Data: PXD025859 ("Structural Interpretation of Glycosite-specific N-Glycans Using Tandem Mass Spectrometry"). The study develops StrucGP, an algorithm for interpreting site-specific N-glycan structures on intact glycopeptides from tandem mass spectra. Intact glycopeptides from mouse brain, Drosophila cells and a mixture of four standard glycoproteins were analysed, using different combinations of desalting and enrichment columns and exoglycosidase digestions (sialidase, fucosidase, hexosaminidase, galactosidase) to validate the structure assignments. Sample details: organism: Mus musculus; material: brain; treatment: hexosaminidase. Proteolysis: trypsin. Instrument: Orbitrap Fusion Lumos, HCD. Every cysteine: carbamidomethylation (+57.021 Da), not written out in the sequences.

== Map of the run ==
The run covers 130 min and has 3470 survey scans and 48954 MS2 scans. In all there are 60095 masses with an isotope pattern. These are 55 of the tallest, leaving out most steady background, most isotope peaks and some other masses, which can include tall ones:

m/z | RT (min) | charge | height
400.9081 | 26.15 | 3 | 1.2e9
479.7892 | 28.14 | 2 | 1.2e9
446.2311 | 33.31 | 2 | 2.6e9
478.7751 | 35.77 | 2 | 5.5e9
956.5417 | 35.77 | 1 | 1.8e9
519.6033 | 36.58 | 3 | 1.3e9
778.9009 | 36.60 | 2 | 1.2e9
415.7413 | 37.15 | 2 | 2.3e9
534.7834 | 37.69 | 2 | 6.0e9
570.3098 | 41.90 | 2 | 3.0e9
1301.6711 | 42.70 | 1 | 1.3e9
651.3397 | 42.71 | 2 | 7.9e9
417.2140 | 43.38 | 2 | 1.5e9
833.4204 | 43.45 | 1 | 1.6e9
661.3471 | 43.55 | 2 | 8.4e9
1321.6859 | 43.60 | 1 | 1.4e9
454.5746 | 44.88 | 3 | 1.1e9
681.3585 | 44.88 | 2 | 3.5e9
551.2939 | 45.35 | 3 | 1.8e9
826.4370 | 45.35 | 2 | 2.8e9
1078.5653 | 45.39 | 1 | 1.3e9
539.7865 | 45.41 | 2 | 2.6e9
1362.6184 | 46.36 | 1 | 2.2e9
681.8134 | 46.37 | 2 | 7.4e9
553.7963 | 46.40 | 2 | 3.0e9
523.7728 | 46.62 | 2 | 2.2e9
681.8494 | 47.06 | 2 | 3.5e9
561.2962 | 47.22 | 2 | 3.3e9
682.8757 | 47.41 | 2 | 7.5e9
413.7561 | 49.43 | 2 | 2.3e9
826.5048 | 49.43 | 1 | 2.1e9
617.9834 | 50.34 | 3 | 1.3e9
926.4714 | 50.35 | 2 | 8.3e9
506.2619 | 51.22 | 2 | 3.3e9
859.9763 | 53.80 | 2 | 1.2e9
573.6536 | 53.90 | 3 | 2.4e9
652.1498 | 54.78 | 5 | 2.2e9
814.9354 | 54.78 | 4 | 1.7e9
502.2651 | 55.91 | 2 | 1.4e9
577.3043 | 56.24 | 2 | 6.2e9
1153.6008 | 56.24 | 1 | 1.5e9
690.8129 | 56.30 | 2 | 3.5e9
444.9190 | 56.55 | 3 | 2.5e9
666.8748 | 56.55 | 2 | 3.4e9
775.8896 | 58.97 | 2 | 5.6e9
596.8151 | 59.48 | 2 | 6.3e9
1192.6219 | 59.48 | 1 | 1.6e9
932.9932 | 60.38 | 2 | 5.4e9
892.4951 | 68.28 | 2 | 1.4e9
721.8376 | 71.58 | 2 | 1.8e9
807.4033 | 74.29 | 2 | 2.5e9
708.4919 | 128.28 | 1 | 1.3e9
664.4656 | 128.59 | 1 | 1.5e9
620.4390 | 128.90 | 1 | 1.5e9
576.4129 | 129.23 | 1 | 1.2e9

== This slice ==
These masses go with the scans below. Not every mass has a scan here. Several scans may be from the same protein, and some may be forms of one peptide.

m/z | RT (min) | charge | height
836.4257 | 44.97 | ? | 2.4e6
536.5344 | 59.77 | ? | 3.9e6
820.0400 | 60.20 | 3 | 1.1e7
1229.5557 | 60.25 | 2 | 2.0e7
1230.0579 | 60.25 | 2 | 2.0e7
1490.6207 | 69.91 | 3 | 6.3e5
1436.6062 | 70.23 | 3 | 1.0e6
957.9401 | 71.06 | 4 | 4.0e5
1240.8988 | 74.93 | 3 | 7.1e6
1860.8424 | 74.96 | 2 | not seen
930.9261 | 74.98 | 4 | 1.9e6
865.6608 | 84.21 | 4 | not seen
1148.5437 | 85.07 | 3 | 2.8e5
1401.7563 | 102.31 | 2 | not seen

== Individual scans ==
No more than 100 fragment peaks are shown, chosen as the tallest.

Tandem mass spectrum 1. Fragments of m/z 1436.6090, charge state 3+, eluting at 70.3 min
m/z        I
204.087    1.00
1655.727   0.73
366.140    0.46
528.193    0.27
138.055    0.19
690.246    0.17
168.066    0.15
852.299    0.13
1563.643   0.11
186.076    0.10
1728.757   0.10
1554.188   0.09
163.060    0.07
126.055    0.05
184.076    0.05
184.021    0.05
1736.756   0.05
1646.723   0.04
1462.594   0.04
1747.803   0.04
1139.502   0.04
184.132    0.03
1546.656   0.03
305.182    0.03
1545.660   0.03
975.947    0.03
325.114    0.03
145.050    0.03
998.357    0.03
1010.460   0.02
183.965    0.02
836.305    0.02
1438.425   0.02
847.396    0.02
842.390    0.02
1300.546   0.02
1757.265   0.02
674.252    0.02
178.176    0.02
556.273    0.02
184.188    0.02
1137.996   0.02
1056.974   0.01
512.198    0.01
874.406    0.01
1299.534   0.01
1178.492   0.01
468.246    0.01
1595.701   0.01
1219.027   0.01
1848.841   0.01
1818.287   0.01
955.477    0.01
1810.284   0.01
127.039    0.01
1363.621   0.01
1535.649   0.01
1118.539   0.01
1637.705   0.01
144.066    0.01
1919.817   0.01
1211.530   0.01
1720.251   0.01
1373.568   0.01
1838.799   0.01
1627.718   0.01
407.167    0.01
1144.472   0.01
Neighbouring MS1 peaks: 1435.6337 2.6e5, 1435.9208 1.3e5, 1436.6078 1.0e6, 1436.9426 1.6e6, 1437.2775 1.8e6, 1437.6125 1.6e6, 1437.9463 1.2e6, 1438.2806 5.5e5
Likeliest peptide: LQAQDSGFYECYTPSTDTQYLGN[Glycan:HexNAc2Hex4Fuc1]YSAK (0.90)
Protein: Immunoglobulin superfamily member 8 (Igsf8, Q8R366)
Annotation: {"HexNAc fragment oxonium": 138.055, "HexNAc fragment oxonium": 144.066, "HexNAc-2H2O oxonium": 168.066, "HexNAc-H2O oxonium": 186.076, "HexNAc oxonium": 204.087, "y(3)": 305.182, "HexHexNAc oxonium": 366.140, "y(4)": 468.246, "HexHexNAcFuc oxonium": 512.198, "Hex2HexNAc oxonium": 528.193, "b(5)": 556.273, "b(8)": 847.396, "b(9)": 1010.460, "b(10)": 1139.502, "b(11)": 1299.534, "b(11)+i": 1300.546, "b(12)": 1462.594, "a(13)": 1535.649, "Y0(2+)": 1554.188, "b(13)": 1563.643, "Y1(2+)": 1655.727, "Y1+Fuc(2+)": 1728.757, "Y2(2+)": 1757.265}

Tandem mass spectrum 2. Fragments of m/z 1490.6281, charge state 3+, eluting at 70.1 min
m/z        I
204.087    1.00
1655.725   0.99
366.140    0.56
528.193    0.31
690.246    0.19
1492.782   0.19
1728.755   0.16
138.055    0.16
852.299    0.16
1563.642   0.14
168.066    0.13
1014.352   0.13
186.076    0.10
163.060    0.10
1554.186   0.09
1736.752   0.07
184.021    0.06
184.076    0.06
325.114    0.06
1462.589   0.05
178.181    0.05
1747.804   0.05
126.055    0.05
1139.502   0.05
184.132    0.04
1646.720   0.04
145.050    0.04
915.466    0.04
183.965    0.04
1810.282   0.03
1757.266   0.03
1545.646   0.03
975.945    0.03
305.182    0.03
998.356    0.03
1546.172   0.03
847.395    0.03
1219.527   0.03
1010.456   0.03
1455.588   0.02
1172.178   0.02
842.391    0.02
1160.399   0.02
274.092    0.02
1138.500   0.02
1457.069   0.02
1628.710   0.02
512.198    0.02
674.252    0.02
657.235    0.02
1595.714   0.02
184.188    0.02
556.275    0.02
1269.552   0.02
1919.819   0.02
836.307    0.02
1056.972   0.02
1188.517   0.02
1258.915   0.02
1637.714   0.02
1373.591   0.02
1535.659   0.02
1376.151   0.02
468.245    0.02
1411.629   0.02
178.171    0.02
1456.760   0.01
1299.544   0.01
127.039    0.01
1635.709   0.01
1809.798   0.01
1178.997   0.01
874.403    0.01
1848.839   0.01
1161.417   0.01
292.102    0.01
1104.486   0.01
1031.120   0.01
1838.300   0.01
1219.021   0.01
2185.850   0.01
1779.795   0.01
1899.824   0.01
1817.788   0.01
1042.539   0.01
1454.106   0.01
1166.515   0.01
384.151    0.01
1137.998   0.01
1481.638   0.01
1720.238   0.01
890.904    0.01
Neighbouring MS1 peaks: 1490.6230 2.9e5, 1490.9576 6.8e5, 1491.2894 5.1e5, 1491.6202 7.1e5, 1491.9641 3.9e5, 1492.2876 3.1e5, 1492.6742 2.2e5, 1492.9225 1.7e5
Likeliest peptide: LQAQDSGFYECYTPSTDTQYLGNYSAK, glycosylated (about 1363 Da of glycan, composition uncertain) (0.90)
Protein: Immunoglobulin superfamily member 8 (Igsf8, Q8R366)
Annotation: {"HexNAc fragment oxonium": 138.055, "HexNAc-2H2O oxonium": 168.066, "HexNAc-H2O oxonium": 186.076, "HexNAc oxonium": 204.087, "y(3)": 305.182, "HexHexNAc oxonium": 366.140, "y(4)": 468.245, "HexHexNAcFuc oxonium": 512.198, "Hex2HexNAc oxonium": 528.193, "b(5)": 556.275, "b(8)": 847.395, "y(8)": 915.466, "y(17)-H2O(2+)": 975.945, "b(9)": 1010.456, "b(10)": 1139.502, "b(11)": 1299.544, "b(12)": 1462.589, "b(13)-H2O": 1545.646, "Y0(2+)": 1554.186, "b(13)": 1563.642, "Y1(2+)": 1655.725, "Y1+Fuc(2+)": 1728.755, "Y2(2+)": 1757.266, "Y3(2+)": 1838.300}

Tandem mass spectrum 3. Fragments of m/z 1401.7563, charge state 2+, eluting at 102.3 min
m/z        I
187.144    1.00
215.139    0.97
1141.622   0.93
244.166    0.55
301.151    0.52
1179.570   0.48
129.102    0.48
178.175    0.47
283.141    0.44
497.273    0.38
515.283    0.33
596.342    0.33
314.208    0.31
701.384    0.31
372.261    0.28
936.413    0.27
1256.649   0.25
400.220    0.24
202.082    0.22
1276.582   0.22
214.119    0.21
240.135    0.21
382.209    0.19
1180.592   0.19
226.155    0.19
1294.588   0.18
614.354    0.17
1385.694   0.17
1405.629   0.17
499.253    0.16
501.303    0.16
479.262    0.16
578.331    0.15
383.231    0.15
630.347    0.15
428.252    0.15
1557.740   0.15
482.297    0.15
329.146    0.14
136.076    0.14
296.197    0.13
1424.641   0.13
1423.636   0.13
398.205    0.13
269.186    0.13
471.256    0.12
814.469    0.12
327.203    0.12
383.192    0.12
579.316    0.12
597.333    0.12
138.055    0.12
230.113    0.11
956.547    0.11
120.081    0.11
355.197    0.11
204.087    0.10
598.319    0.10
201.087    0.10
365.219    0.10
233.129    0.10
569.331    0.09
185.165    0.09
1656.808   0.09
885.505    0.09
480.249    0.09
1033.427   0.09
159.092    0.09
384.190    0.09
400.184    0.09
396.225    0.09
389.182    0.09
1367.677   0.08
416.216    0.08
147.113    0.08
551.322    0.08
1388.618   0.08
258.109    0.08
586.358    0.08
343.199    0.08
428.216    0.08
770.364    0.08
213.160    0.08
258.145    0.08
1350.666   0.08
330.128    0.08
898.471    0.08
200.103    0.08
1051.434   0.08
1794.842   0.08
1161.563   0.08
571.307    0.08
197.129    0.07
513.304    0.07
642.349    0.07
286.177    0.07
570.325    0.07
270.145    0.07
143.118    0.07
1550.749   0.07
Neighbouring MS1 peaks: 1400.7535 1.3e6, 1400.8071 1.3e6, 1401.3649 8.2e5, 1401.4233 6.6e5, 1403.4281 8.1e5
Likeliest peptide: VSNVAGEAVRTFTLTVQVPPTFENPK with an M+1 precursor (0.25); alternatively VSNVAGEAVRTFTLTVQ[Deamidated]VPPTFENPK (0.10); alternatively VSNVAGEAVRTFTLTVQVPPTFEN[Deamidated]PK (0.05)
Protein: Hemicentin-2 (HMCN2, Q8NDA2, Homo sapiens), if the peptide is right
Annotation, assuming the first: {"imm(F)": 120.081, "y(1)-H2O": 129.102, "y(1)": 147.113, "y(2)-H2O": 226.155, "y(2)": 244.166, "b(3)-H2O": 283.141, "b(3)": 301.151, "b(4)-H2O": 382.209, "b(4)-NH3": 383.192, "b(4)": 400.220, "b(5)": 471.256}

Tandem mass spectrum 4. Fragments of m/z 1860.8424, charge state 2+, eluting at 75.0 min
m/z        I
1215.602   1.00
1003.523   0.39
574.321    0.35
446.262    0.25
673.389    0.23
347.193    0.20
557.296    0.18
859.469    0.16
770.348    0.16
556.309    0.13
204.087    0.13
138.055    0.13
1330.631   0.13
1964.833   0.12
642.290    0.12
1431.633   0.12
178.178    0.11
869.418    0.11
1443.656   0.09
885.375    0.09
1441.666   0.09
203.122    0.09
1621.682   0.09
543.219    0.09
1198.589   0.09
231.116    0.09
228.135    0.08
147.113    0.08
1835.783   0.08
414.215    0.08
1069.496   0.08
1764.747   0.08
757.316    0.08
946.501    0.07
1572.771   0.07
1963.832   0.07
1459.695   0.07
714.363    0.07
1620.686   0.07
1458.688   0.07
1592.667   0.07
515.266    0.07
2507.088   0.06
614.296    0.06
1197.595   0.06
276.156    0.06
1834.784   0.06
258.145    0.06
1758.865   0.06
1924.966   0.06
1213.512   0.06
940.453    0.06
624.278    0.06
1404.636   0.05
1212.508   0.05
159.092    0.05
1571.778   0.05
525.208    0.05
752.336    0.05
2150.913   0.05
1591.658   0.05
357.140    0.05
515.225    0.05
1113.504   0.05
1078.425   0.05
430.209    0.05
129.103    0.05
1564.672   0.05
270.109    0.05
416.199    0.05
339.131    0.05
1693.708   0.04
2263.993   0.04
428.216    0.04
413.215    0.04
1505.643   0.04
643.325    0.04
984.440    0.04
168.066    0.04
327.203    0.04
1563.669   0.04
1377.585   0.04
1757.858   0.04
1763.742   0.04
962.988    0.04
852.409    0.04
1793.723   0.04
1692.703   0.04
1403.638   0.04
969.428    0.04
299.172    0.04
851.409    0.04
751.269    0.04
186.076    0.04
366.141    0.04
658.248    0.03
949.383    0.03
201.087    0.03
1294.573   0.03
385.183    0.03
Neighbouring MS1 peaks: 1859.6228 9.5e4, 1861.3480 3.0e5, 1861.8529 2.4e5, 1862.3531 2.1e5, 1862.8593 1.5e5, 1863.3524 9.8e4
Likeliest peptide: MVVGGAQAGDSGTYHCTAAEWIQDPDGSWVQVAEK (0.99)
Protein: Immunoglobulin superfamily member 8 (Igsf8, Q8R366)
Annotation: {"y(1)-H2O": 129.103, "y(1)": 147.113, "imm(W)": 159.092, "internal AE": 201.087, "a(2)": 203.122, "internal VQ": 228.135, "b(2)": 231.116, "y(2)-H2O": 258.145, "internal PDG": 270.109, "y(2)": 276.156, "internal QVA": 299.172, "internal VQV": 327.203, "y(3)": 347.193, "internal PDGS": 357.140, "internal WVQ": 414.215, "internal QVAE": 428.216, "internal GSWV": 430.209, "y(4)": 446.262, "b(6)": 515.266, "internal PDGSW": 543.219, "y(5)-H2O": 556.309, "y(5)-NH3": 557.296, "y(5)": 574.321, "internal PDGSWV": 642.290, "b(7)": 643.325, "y(6)": 673.389, "b(8)": 714.363, "y(7)": 859.469, "y(8)": 946.501, "y(9)": 1003.523, "b(13)-H2O": 1113.504, "y(11)-H2O": 1197.595, "y(11)-H2O+i": 1198.589, "y(11)": 1215.602, "b(14)": 1294.573, "y(12)": 1330.631, "a(15)": 1403.638, "a(15)+i": 1404.636, "b(15)": 1431.633, "y(13)-NH3": 1441.666, "y(13)": 1458.688, "y(13)+i": 1459.695, "a(16)": 1563.669, "a(16)+i": 1564.672, "y(14)": 1571.778, "y(14)+i": 1572.771, "b(16)": 1591.658, "b(16)+i": 1592.667, "b(17)": 1692.703, "b(17)+i": 1693.708, "y(15)": 1757.858, "y(15)+i": 1758.865, "b(18)": 1763.742, "b(18)+i": 1764.747, "b(19)": 1834.784, "b(19)+i": 1835.783, "b(20)": 1963.832, "b(20)+i": 1964.833}

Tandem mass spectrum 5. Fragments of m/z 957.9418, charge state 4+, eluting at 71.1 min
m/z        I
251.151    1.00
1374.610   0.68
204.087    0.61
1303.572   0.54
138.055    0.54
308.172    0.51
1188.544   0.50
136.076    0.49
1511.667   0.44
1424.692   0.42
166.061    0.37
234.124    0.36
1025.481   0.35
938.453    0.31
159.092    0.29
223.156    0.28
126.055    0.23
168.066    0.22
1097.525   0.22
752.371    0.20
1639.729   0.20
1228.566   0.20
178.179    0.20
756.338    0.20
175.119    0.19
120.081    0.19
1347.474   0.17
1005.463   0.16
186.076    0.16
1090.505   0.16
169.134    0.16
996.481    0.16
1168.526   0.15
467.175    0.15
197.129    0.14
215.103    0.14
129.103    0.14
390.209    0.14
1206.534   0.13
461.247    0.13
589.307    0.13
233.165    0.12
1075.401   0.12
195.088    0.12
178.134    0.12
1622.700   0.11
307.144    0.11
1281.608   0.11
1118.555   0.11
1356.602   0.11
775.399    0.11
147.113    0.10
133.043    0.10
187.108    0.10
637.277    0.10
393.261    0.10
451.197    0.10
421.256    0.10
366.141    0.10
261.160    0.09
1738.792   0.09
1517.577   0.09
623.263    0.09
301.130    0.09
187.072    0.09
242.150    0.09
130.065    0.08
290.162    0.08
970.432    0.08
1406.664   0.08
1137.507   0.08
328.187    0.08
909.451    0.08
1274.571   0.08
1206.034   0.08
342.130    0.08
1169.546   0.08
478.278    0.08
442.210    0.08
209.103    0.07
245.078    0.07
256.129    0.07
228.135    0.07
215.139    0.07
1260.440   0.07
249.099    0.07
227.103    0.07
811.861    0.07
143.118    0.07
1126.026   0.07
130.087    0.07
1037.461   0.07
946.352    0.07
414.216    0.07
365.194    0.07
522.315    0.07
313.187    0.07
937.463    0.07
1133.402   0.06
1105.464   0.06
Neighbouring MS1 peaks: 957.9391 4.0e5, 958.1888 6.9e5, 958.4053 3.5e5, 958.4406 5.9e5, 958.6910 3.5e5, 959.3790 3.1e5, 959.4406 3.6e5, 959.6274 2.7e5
Likeliest peptide: LHGLGPEDEGIYHCAPSAWVQHADYSWYQAGSAR (0.99)
Protein: Immunoglobulin superfamily member 8 (Igsf8, Q8R366)
Annotation: {"imm(C(cam))": 133.043, "imm(Y)": 136.076, "imm(W)": 159.092, "y(1)": 175.119, "internal EG": 187.072, "internal HG": 195.088, "internal HA": 209.103, "a(2)": 223.156, "internal PE": 227.103, "internal VQ": 228.135, "internal ED": 245.078, "b(2)": 251.151, "internal APS": 256.129, "b(3)-H2O": 290.162, "internal YH": 301.130, "b(3)": 308.172, "internal PED": 342.130, "internal VQH": 365.194, "y(4)": 390.209, "a(4)": 393.261, "internal IYH": 414.216, "b(4)": 421.256, "internal PSAW": 442.210, "y(5)": 461.247, "b(5)": 478.278, "y(6)": 589.307, "y(7)": 752.371, "y(13)(2+)": 756.338, "y(14)-NH3(2+)": 811.861, "y(8)": 938.453, "b(10)": 1005.463, "y(9)": 1025.481, "y(19)(2+)": 1090.505, "b(11)": 1118.555, "y(20)(2+)": 1126.026, "y(10)": 1188.544, "y(21)(2+)": 1206.034, "y(21)(2+)+i": 1206.534, "y(22)(2+)": 1274.571, "b(12)": 1281.608, "y(11)": 1303.572, "y(12)-H2O": 1356.602, "y(12)": 1374.610, "y(13)": 1511.667, "y(14)-NH3": 1622.700, "y(14)": 1639.729, "y(15)": 1738.792}

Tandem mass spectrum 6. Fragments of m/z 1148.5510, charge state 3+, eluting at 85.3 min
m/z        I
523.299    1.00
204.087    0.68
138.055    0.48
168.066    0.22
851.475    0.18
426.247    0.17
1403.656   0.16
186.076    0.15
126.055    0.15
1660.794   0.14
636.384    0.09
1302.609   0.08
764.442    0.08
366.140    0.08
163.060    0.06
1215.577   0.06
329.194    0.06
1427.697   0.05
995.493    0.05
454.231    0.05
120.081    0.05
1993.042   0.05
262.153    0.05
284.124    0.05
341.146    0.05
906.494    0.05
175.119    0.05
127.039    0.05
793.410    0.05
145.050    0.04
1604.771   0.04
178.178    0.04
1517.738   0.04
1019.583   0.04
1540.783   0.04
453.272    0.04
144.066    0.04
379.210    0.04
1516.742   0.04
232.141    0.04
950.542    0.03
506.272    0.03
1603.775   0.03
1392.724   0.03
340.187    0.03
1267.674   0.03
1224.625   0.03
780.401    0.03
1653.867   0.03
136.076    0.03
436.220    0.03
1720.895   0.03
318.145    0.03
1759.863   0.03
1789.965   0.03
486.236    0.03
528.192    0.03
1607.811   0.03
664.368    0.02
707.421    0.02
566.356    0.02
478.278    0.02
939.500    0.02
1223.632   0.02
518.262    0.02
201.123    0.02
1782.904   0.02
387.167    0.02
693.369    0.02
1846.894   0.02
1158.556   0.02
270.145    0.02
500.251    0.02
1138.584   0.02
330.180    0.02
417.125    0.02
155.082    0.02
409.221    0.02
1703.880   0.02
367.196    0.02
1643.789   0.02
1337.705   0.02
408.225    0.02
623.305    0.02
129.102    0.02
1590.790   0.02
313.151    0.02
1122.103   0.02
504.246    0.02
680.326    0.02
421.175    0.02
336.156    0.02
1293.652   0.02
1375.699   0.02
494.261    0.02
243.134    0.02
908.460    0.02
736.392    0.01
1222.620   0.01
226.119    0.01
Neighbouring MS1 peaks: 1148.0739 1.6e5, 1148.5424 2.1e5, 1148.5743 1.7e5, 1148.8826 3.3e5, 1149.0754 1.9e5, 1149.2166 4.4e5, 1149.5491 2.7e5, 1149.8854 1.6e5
Likeliest peptide: IGPGEPLELLCNVSGALPPPGR, glycosylated (about 1200 Da of glycan, composition uncertain) (0.90)
Protein: Immunoglobulin superfamily member 8 (Igsf8, Q8R366)
Annotation: {"HexNAc fragment oxonium": 138.055, "HexNAc fragment oxonium": 144.066, "internal GP": 155.082, "HexNAc-2H2O oxonium": 168.066, "y(1)": 175.119, "HexNAc-H2O oxonium": 186.076, "HexNAc oxonium": 204.087, "y(2)": 232.141, "internal LE": 243.134, "y(5)(2+)": 262.153, "internal PGE": 284.124, "y(3)": 329.194, "internal EPL": 340.187, "internal GPGE": 341.146, "HexHexNAc oxonium": 366.140, "y(4)-NH3": 409.221, "y(4)": 426.247, "b(5)-H2O": 436.220, "internal PLEL": 453.272, "b(5)": 454.231, "internal PGEPL": 494.261, "y(5)-NH3": 506.272, "y(5)": 523.299, "Hex2HexNAc oxonium": 528.192, "internal PLELL": 566.356, "internal PGEPLE": 623.305, "y(6)": 636.384, "b(7)": 664.368, "y(7)": 707.421, "y(8)": 764.442, "b(8)": 793.410, "y(9)": 851.475, "b(9)": 906.494, "y(10)": 950.542, "b(10)": 1019.583, "Y0(2+)": 1122.103, "Y1(2+)": 1223.632, "y(12)": 1224.625, "b(12)": 1293.652, "y(13)": 1337.705, "b(13)-NH3": 1375.699, "b(13)": 1392.724, "b(16)-NH3": 1590.790, "b(16)": 1607.811, "b(17)-NH3": 1703.880, "b(17)": 1720.895, "y(17)": 1789.965}

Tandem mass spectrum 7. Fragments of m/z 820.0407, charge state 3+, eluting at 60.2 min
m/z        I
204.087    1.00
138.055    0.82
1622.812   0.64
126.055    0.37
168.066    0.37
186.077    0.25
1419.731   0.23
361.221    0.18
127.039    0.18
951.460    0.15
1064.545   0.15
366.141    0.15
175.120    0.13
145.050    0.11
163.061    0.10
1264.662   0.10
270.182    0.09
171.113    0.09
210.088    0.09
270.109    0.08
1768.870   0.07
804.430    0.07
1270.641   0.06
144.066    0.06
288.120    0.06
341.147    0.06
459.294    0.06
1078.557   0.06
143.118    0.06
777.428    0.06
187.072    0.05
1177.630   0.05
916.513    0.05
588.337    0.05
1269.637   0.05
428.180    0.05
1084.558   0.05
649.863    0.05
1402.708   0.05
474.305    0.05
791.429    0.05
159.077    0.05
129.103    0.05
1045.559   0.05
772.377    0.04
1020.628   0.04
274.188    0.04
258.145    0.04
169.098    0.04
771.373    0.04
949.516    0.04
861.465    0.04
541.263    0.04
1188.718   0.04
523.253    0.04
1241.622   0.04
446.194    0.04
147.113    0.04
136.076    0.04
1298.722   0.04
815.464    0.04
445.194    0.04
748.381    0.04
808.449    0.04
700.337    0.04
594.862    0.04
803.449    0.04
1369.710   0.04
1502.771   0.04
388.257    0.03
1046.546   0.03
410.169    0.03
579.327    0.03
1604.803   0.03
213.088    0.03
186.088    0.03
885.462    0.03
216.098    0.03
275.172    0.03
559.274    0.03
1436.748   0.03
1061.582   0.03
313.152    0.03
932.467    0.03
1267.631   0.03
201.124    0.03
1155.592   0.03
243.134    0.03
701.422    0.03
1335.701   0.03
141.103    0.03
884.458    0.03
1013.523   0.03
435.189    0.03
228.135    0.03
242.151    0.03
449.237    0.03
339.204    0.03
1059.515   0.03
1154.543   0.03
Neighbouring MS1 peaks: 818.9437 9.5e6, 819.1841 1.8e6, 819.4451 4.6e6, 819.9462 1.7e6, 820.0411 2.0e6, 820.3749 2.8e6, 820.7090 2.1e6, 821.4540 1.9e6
Likeliest peptide: GETASLLCN[Glycan:HexNAc2Hex3Fuc1]ISVR (0.90)
Protein: Immunoglobulin superfamily member 8 (Igsf8, Q8R366)
Annotation: {"HexNAc fragment oxonium": 138.055, "HexNAc fragment oxonium": 144.066, "a(2)": 159.077, "HexNAc-2H2O oxonium": 168.066, "y(1)": 175.120, "HexNAc-H2O oxonium": 186.077, "b(2)": 187.072, "internal SL": 201.124, "HexNAc oxonium": 204.087, "internal NI": 228.135, "b(3)-H2O": 270.109, "y(2)": 274.188, "b(3)": 288.120, "b(4)-H2O": 341.147, "y(3)": 361.221, "HexHexNAc oxonium": 366.141, "b(5)-H2O": 428.180, "b(5)": 446.194, "y(4)": 474.305, "b(6)-H2O": 541.263, "b(6)": 559.274, "y(6)": 748.381, "y(7)": 861.465, "b(10)": 1059.515, "y(9)": 1061.582, "Y0": 1419.731, "Y1": 1622.812, "Y1+Fuc": 1768.870}

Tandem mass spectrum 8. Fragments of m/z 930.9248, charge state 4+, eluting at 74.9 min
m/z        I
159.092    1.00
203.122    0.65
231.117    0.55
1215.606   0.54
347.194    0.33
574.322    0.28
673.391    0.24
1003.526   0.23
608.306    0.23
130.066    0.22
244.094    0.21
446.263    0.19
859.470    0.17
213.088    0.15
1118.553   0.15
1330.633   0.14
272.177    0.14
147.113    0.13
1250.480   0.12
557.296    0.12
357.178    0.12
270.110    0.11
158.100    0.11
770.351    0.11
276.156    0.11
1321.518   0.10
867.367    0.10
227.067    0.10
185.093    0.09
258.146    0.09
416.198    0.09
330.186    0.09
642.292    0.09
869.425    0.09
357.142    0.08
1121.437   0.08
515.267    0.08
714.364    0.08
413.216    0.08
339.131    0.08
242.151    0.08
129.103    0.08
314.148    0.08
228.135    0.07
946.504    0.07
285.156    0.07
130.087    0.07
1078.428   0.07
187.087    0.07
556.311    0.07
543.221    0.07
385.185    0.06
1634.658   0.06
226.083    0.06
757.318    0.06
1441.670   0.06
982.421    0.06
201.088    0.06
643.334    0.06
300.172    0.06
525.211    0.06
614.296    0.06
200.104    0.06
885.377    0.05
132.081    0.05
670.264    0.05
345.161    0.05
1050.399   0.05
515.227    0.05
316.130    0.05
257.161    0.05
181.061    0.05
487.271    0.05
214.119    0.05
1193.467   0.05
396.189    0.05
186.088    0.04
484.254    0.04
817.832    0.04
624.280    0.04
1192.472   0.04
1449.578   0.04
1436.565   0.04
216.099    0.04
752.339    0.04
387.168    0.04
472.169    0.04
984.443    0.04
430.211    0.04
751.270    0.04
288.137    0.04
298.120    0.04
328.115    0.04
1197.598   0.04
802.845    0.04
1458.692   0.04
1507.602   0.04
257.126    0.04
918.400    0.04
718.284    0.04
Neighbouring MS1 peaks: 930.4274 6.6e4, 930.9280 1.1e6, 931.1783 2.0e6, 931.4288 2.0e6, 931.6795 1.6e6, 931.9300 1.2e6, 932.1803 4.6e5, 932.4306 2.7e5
The same neutral mass as scan 4, in a different charge state and at about the same time. Shared peaks include that scan's y(5), y(6), y(7), y(8), y(9), y(11), y(12) and y(13).
Likeliest peptide: MVVGGAQAGDSGTYHCTAAEWIQDPDGSWVQVAEK (0.99)
Protein: Immunoglobulin superfamily member 8 (Igsf8, Q8R366)
Annotation: {"y(1)-H2O": 129.103, "y(1)-NH3": 130.087, "y(1)": 147.113, "imm(W)": 159.092, "internal DP-CO": 185.093, "internal GGA": 186.088, "internal AQ": 200.104, "internal AE": 201.088, "a(2)": 203.122, "internal DP": 213.088, "internal VGG": 214.119, "internal QD-CO": 216.099, "internal VQ": 228.135, "b(2)": 231.117, "internal IQ": 242.151, "internal QD": 244.094, "internal GAQ": 257.126, "y(2)-H2O": 258.146, "internal PDG": 270.110, "internal WI-CO": 272.177, "y(2)": 276.156, "internal VGGA": 285.156, "internal EW-CO": 288.137, "internal EW-H2O": 298.120, "internal WI": 300.172, "internal GGAQ": 314.148, "internal EW": 316.130, "internal DPD": 328.115, "b(3)": 330.186, "y(3)": 347.194, "internal PDGS": 357.142, "internal IQD": 357.178, "internal AEW": 387.168, "internal GSWV": 430.211, "y(4)": 446.263, "a(6)": 487.271, "b(6)": 515.267, "internal PDGSW": 543.221, "y(5)-H2O": 556.311, "y(5)-NH3": 557.296, "y(5)": 574.322, "y(11)(2+)": 608.306, "internal PDGSWV": 642.292, "y(6)": 673.391, "b(8)": 714.364, "y(7)": 859.470, "y(8)": 946.504, "b(20)(2+)": 982.421, "y(9)": 1003.526, "y(10)": 1118.553, "y(11)-H2O": 1197.598, "y(11)": 1215.606, "y(12)": 1330.633, "y(13)-NH3": 1441.670, "y(13)": 1458.692}

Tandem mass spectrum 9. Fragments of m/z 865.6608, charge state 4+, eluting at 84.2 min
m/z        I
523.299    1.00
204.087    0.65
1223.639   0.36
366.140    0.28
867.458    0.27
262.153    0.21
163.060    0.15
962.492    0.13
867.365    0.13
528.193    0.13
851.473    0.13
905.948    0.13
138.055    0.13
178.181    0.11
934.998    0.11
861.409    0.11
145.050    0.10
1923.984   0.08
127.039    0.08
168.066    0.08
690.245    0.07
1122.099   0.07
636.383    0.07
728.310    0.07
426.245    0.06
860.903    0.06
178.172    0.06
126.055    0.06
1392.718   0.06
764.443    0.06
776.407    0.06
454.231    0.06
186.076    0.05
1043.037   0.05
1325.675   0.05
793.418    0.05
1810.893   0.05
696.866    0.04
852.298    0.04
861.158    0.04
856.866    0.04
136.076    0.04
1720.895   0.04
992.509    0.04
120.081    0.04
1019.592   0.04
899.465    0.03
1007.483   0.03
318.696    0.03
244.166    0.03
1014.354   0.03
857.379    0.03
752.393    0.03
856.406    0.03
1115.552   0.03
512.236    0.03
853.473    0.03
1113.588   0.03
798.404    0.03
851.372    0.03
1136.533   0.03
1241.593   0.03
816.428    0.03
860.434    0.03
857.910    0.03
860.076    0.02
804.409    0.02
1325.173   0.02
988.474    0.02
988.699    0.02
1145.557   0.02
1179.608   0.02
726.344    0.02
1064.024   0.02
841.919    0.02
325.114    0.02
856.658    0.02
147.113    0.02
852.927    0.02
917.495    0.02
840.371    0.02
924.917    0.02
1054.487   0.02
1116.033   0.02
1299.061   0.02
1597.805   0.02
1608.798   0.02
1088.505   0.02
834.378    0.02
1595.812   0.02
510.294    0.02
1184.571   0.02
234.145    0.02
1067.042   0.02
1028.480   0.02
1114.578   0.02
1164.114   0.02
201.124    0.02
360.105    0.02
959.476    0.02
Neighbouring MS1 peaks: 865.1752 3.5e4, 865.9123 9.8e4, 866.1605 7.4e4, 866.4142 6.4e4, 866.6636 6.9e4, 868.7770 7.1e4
Likeliest peptide: IGPGEPLELLCN[Glycan:HexNAc2Hex5]VSGALPPPGR (0.90)
Protein: Immunoglobulin superfamily member 8 (Igsf8, Q8R366)
Annotation: {"HexNAc fragment oxonium": 138.055, "HexNAc-2H2O oxonium": 168.066, "HexNAc-H2O oxonium": 186.076, "HexNAc oxonium": 204.087, "y(5)(2+)": 262.153, "y(6)(2+)": 318.696, "HexHexNAc oxonium": 366.140, "y(4)": 426.245, "b(5)": 454.231, "y(5)": 523.299, "Hex2HexNAc oxonium": 528.193, "y(6)": 636.383, "y(8)": 764.443, "y(9)": 851.473, "Y0(2+)": 1122.099, "b(11)": 1179.608, "Y1(2+)": 1223.639, "Y2(2+)": 1325.173, "Y2(2+)+i": 1325.675, "b(13)": 1392.718, "b(17)": 1720.895}

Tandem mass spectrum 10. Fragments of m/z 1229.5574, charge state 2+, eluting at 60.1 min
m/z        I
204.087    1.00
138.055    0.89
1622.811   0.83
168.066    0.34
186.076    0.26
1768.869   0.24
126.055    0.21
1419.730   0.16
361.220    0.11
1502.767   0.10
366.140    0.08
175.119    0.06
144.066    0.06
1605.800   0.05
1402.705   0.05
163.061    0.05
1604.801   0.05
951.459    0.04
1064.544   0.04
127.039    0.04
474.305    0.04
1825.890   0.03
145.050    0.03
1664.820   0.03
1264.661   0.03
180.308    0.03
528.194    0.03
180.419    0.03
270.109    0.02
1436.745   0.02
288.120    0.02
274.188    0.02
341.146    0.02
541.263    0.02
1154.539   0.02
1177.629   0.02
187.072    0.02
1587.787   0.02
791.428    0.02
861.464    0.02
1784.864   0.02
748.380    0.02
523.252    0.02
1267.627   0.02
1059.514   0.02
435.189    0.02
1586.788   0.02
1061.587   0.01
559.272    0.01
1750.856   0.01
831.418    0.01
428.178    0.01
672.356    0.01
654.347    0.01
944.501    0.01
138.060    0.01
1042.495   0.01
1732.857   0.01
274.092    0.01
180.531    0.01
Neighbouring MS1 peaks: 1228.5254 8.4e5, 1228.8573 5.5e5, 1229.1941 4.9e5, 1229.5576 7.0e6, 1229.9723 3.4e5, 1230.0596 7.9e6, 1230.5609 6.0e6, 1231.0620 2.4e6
Likeliest peptide: GETASLLCN[Glycan:HexNAc2Hex3Fuc1]ISVR (0.90)
Protein: Immunoglobulin superfamily member 8 (Igsf8, Q8R366)
Annotation: {"HexNAc fragment oxonium": 138.055, "HexNAc fragment oxonium": 144.066, "HexNAc-2H2O oxonium": 168.066, "y(1)": 175.119, "HexNAc-H2O oxonium": 186.076, "b(2)": 187.072, "HexNAc oxonium": 204.087, "b(3)-H2O": 270.109, "y(2)": 274.188, "b(3)": 288.120, "b(4)-H2O": 341.146, "y(3)": 361.220, "HexHexNAc oxonium": 366.140, "b(5)-H2O": 428.178, "y(4)": 474.305, "Hex2HexNAc oxonium": 528.194, "b(6)-H2O": 541.263, "b(6)": 559.272, "b(7)-H2O": 654.347, "b(7)": 672.356, "y(6)": 748.380, "y(7)": 861.464, "b(10)-NH3": 1042.495, "b(10)": 1059.514, "y(9)": 1061.587, "Y0": 1419.730, "Y1": 1622.811, "Y1+Fuc": 1768.869, "Y2": 1825.890}

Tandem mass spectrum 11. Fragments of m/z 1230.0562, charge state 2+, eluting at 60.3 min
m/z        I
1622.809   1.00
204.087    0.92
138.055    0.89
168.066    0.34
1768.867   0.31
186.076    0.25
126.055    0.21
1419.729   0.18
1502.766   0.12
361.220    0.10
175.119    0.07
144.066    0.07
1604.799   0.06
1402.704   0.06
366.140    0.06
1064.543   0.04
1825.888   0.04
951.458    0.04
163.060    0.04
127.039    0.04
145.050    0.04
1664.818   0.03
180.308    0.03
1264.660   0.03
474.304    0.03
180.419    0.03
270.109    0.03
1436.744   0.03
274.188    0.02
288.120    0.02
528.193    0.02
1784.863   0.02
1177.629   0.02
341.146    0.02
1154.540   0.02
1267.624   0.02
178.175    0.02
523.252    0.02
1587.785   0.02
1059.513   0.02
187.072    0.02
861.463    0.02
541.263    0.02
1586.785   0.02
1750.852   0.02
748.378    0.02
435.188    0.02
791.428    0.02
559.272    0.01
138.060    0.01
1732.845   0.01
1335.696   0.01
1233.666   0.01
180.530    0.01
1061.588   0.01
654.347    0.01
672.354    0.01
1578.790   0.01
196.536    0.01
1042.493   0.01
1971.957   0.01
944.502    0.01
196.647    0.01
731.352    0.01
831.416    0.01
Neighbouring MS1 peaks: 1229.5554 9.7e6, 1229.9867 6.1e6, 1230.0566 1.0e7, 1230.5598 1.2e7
Likeliest peptide: GETASLLCN[Glycan:HexNAc2Hex3Fuc1]ISVR with an M+1 precursor (0.90)
Protein: Immunoglobulin superfamily member 8 (Igsf8, Q8R366)
Annotation: {"HexNAc fragment oxonium": 138.055, "HexNAc fragment oxonium": 144.066, "HexNAc-2H2O oxonium": 168.066, "y(1)": 175.119, "HexNAc-H2O oxonium": 186.076, "b(2)": 187.072, "HexNAc oxonium": 204.087, "b(3)-H2O": 270.109, "y(2)": 274.188, "b(3)": 288.120, "b(4)-H2O": 341.146, "y(3)": 361.220, "HexHexNAc oxonium": 366.140, "y(4)": 474.304, "Hex2HexNAc oxonium": 528.193, "b(6)-H2O": 541.263, "b(6)": 559.272, "b(7)-H2O": 654.347, "b(7)": 672.354, "y(6)-NH3": 731.352, "y(6)": 748.378, "y(7)": 861.463, "b(10)-NH3": 1042.493, "b(10)": 1059.513, "y(9)": 1061.588, "y(11)": 1233.666, "Y0": 1419.729, "Y1": 1622.809, "Y1+Fuc": 1768.867, "Y2": 1825.888, "Y2+Fuc": 1971.957}

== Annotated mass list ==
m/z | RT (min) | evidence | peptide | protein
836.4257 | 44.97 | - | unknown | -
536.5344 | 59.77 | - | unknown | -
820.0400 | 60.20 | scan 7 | GETASLLCN[Glycan:HexNAc2Hex3Fuc1]ISVR | Igsf8
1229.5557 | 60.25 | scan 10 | GETASLLCN[Glycan:HexNAc2Hex3Fuc1]ISVR | Igsf8
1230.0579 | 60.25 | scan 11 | GETASLLCN[Glycan:HexNAc2Hex3Fuc1]ISVR with an M+1 precursor | Igsf8
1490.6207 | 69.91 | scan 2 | LQAQDSGFYECYTPSTDTQYLGNYSAK, glycosylated (about 1363 Da of glycan, composition uncertain) | Igsf8
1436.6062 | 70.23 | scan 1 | LQAQDSGFYECYTPSTDTQYLGN[Glycan:HexNAc2Hex4Fuc1]YSAK | Igsf8
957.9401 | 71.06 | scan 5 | LHGLGPEDEGIYHCAPSAWVQHADYSWYQAGSAR | Igsf8
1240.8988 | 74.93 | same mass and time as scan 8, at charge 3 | MVVGGAQAGDSGTYHCTAAEWIQDPDGSWVQVAEK | Igsf8
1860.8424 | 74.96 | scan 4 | MVVGGAQAGDSGTYHCTAAEWIQDPDGSWVQVAEK | Igsf8
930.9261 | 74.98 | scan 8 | MVVGGAQAGDSGTYHCTAAEWIQDPDGSWVQVAEK | Igsf8
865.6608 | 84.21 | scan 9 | IGPGEPLELLCN[Glycan:HexNAc2Hex5]VSGALPPPGR | Igsf8
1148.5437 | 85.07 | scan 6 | IGPGEPLELLCNVSGALPPPGR carrying about 1200 Da of N-glycan of unsettled composition | Igsf8
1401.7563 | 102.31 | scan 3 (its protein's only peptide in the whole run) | VSNVAGEAVRTFTLTVQVPPTFENPK with an M+1 precursor (only a guess) | HMCN2, if the peptide is right (rests on one peptide)

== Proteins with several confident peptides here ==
- Scans 1, 2, 4, 5, 6, 7, 8, 9, 10 and 11: 5 peptides of Immunoglobulin superfamily member 8 (Igsf8, Q8R366). These scans cover residues 115-141, 253-287, 314-335, 453-465 and 529-562 of its 611 residues.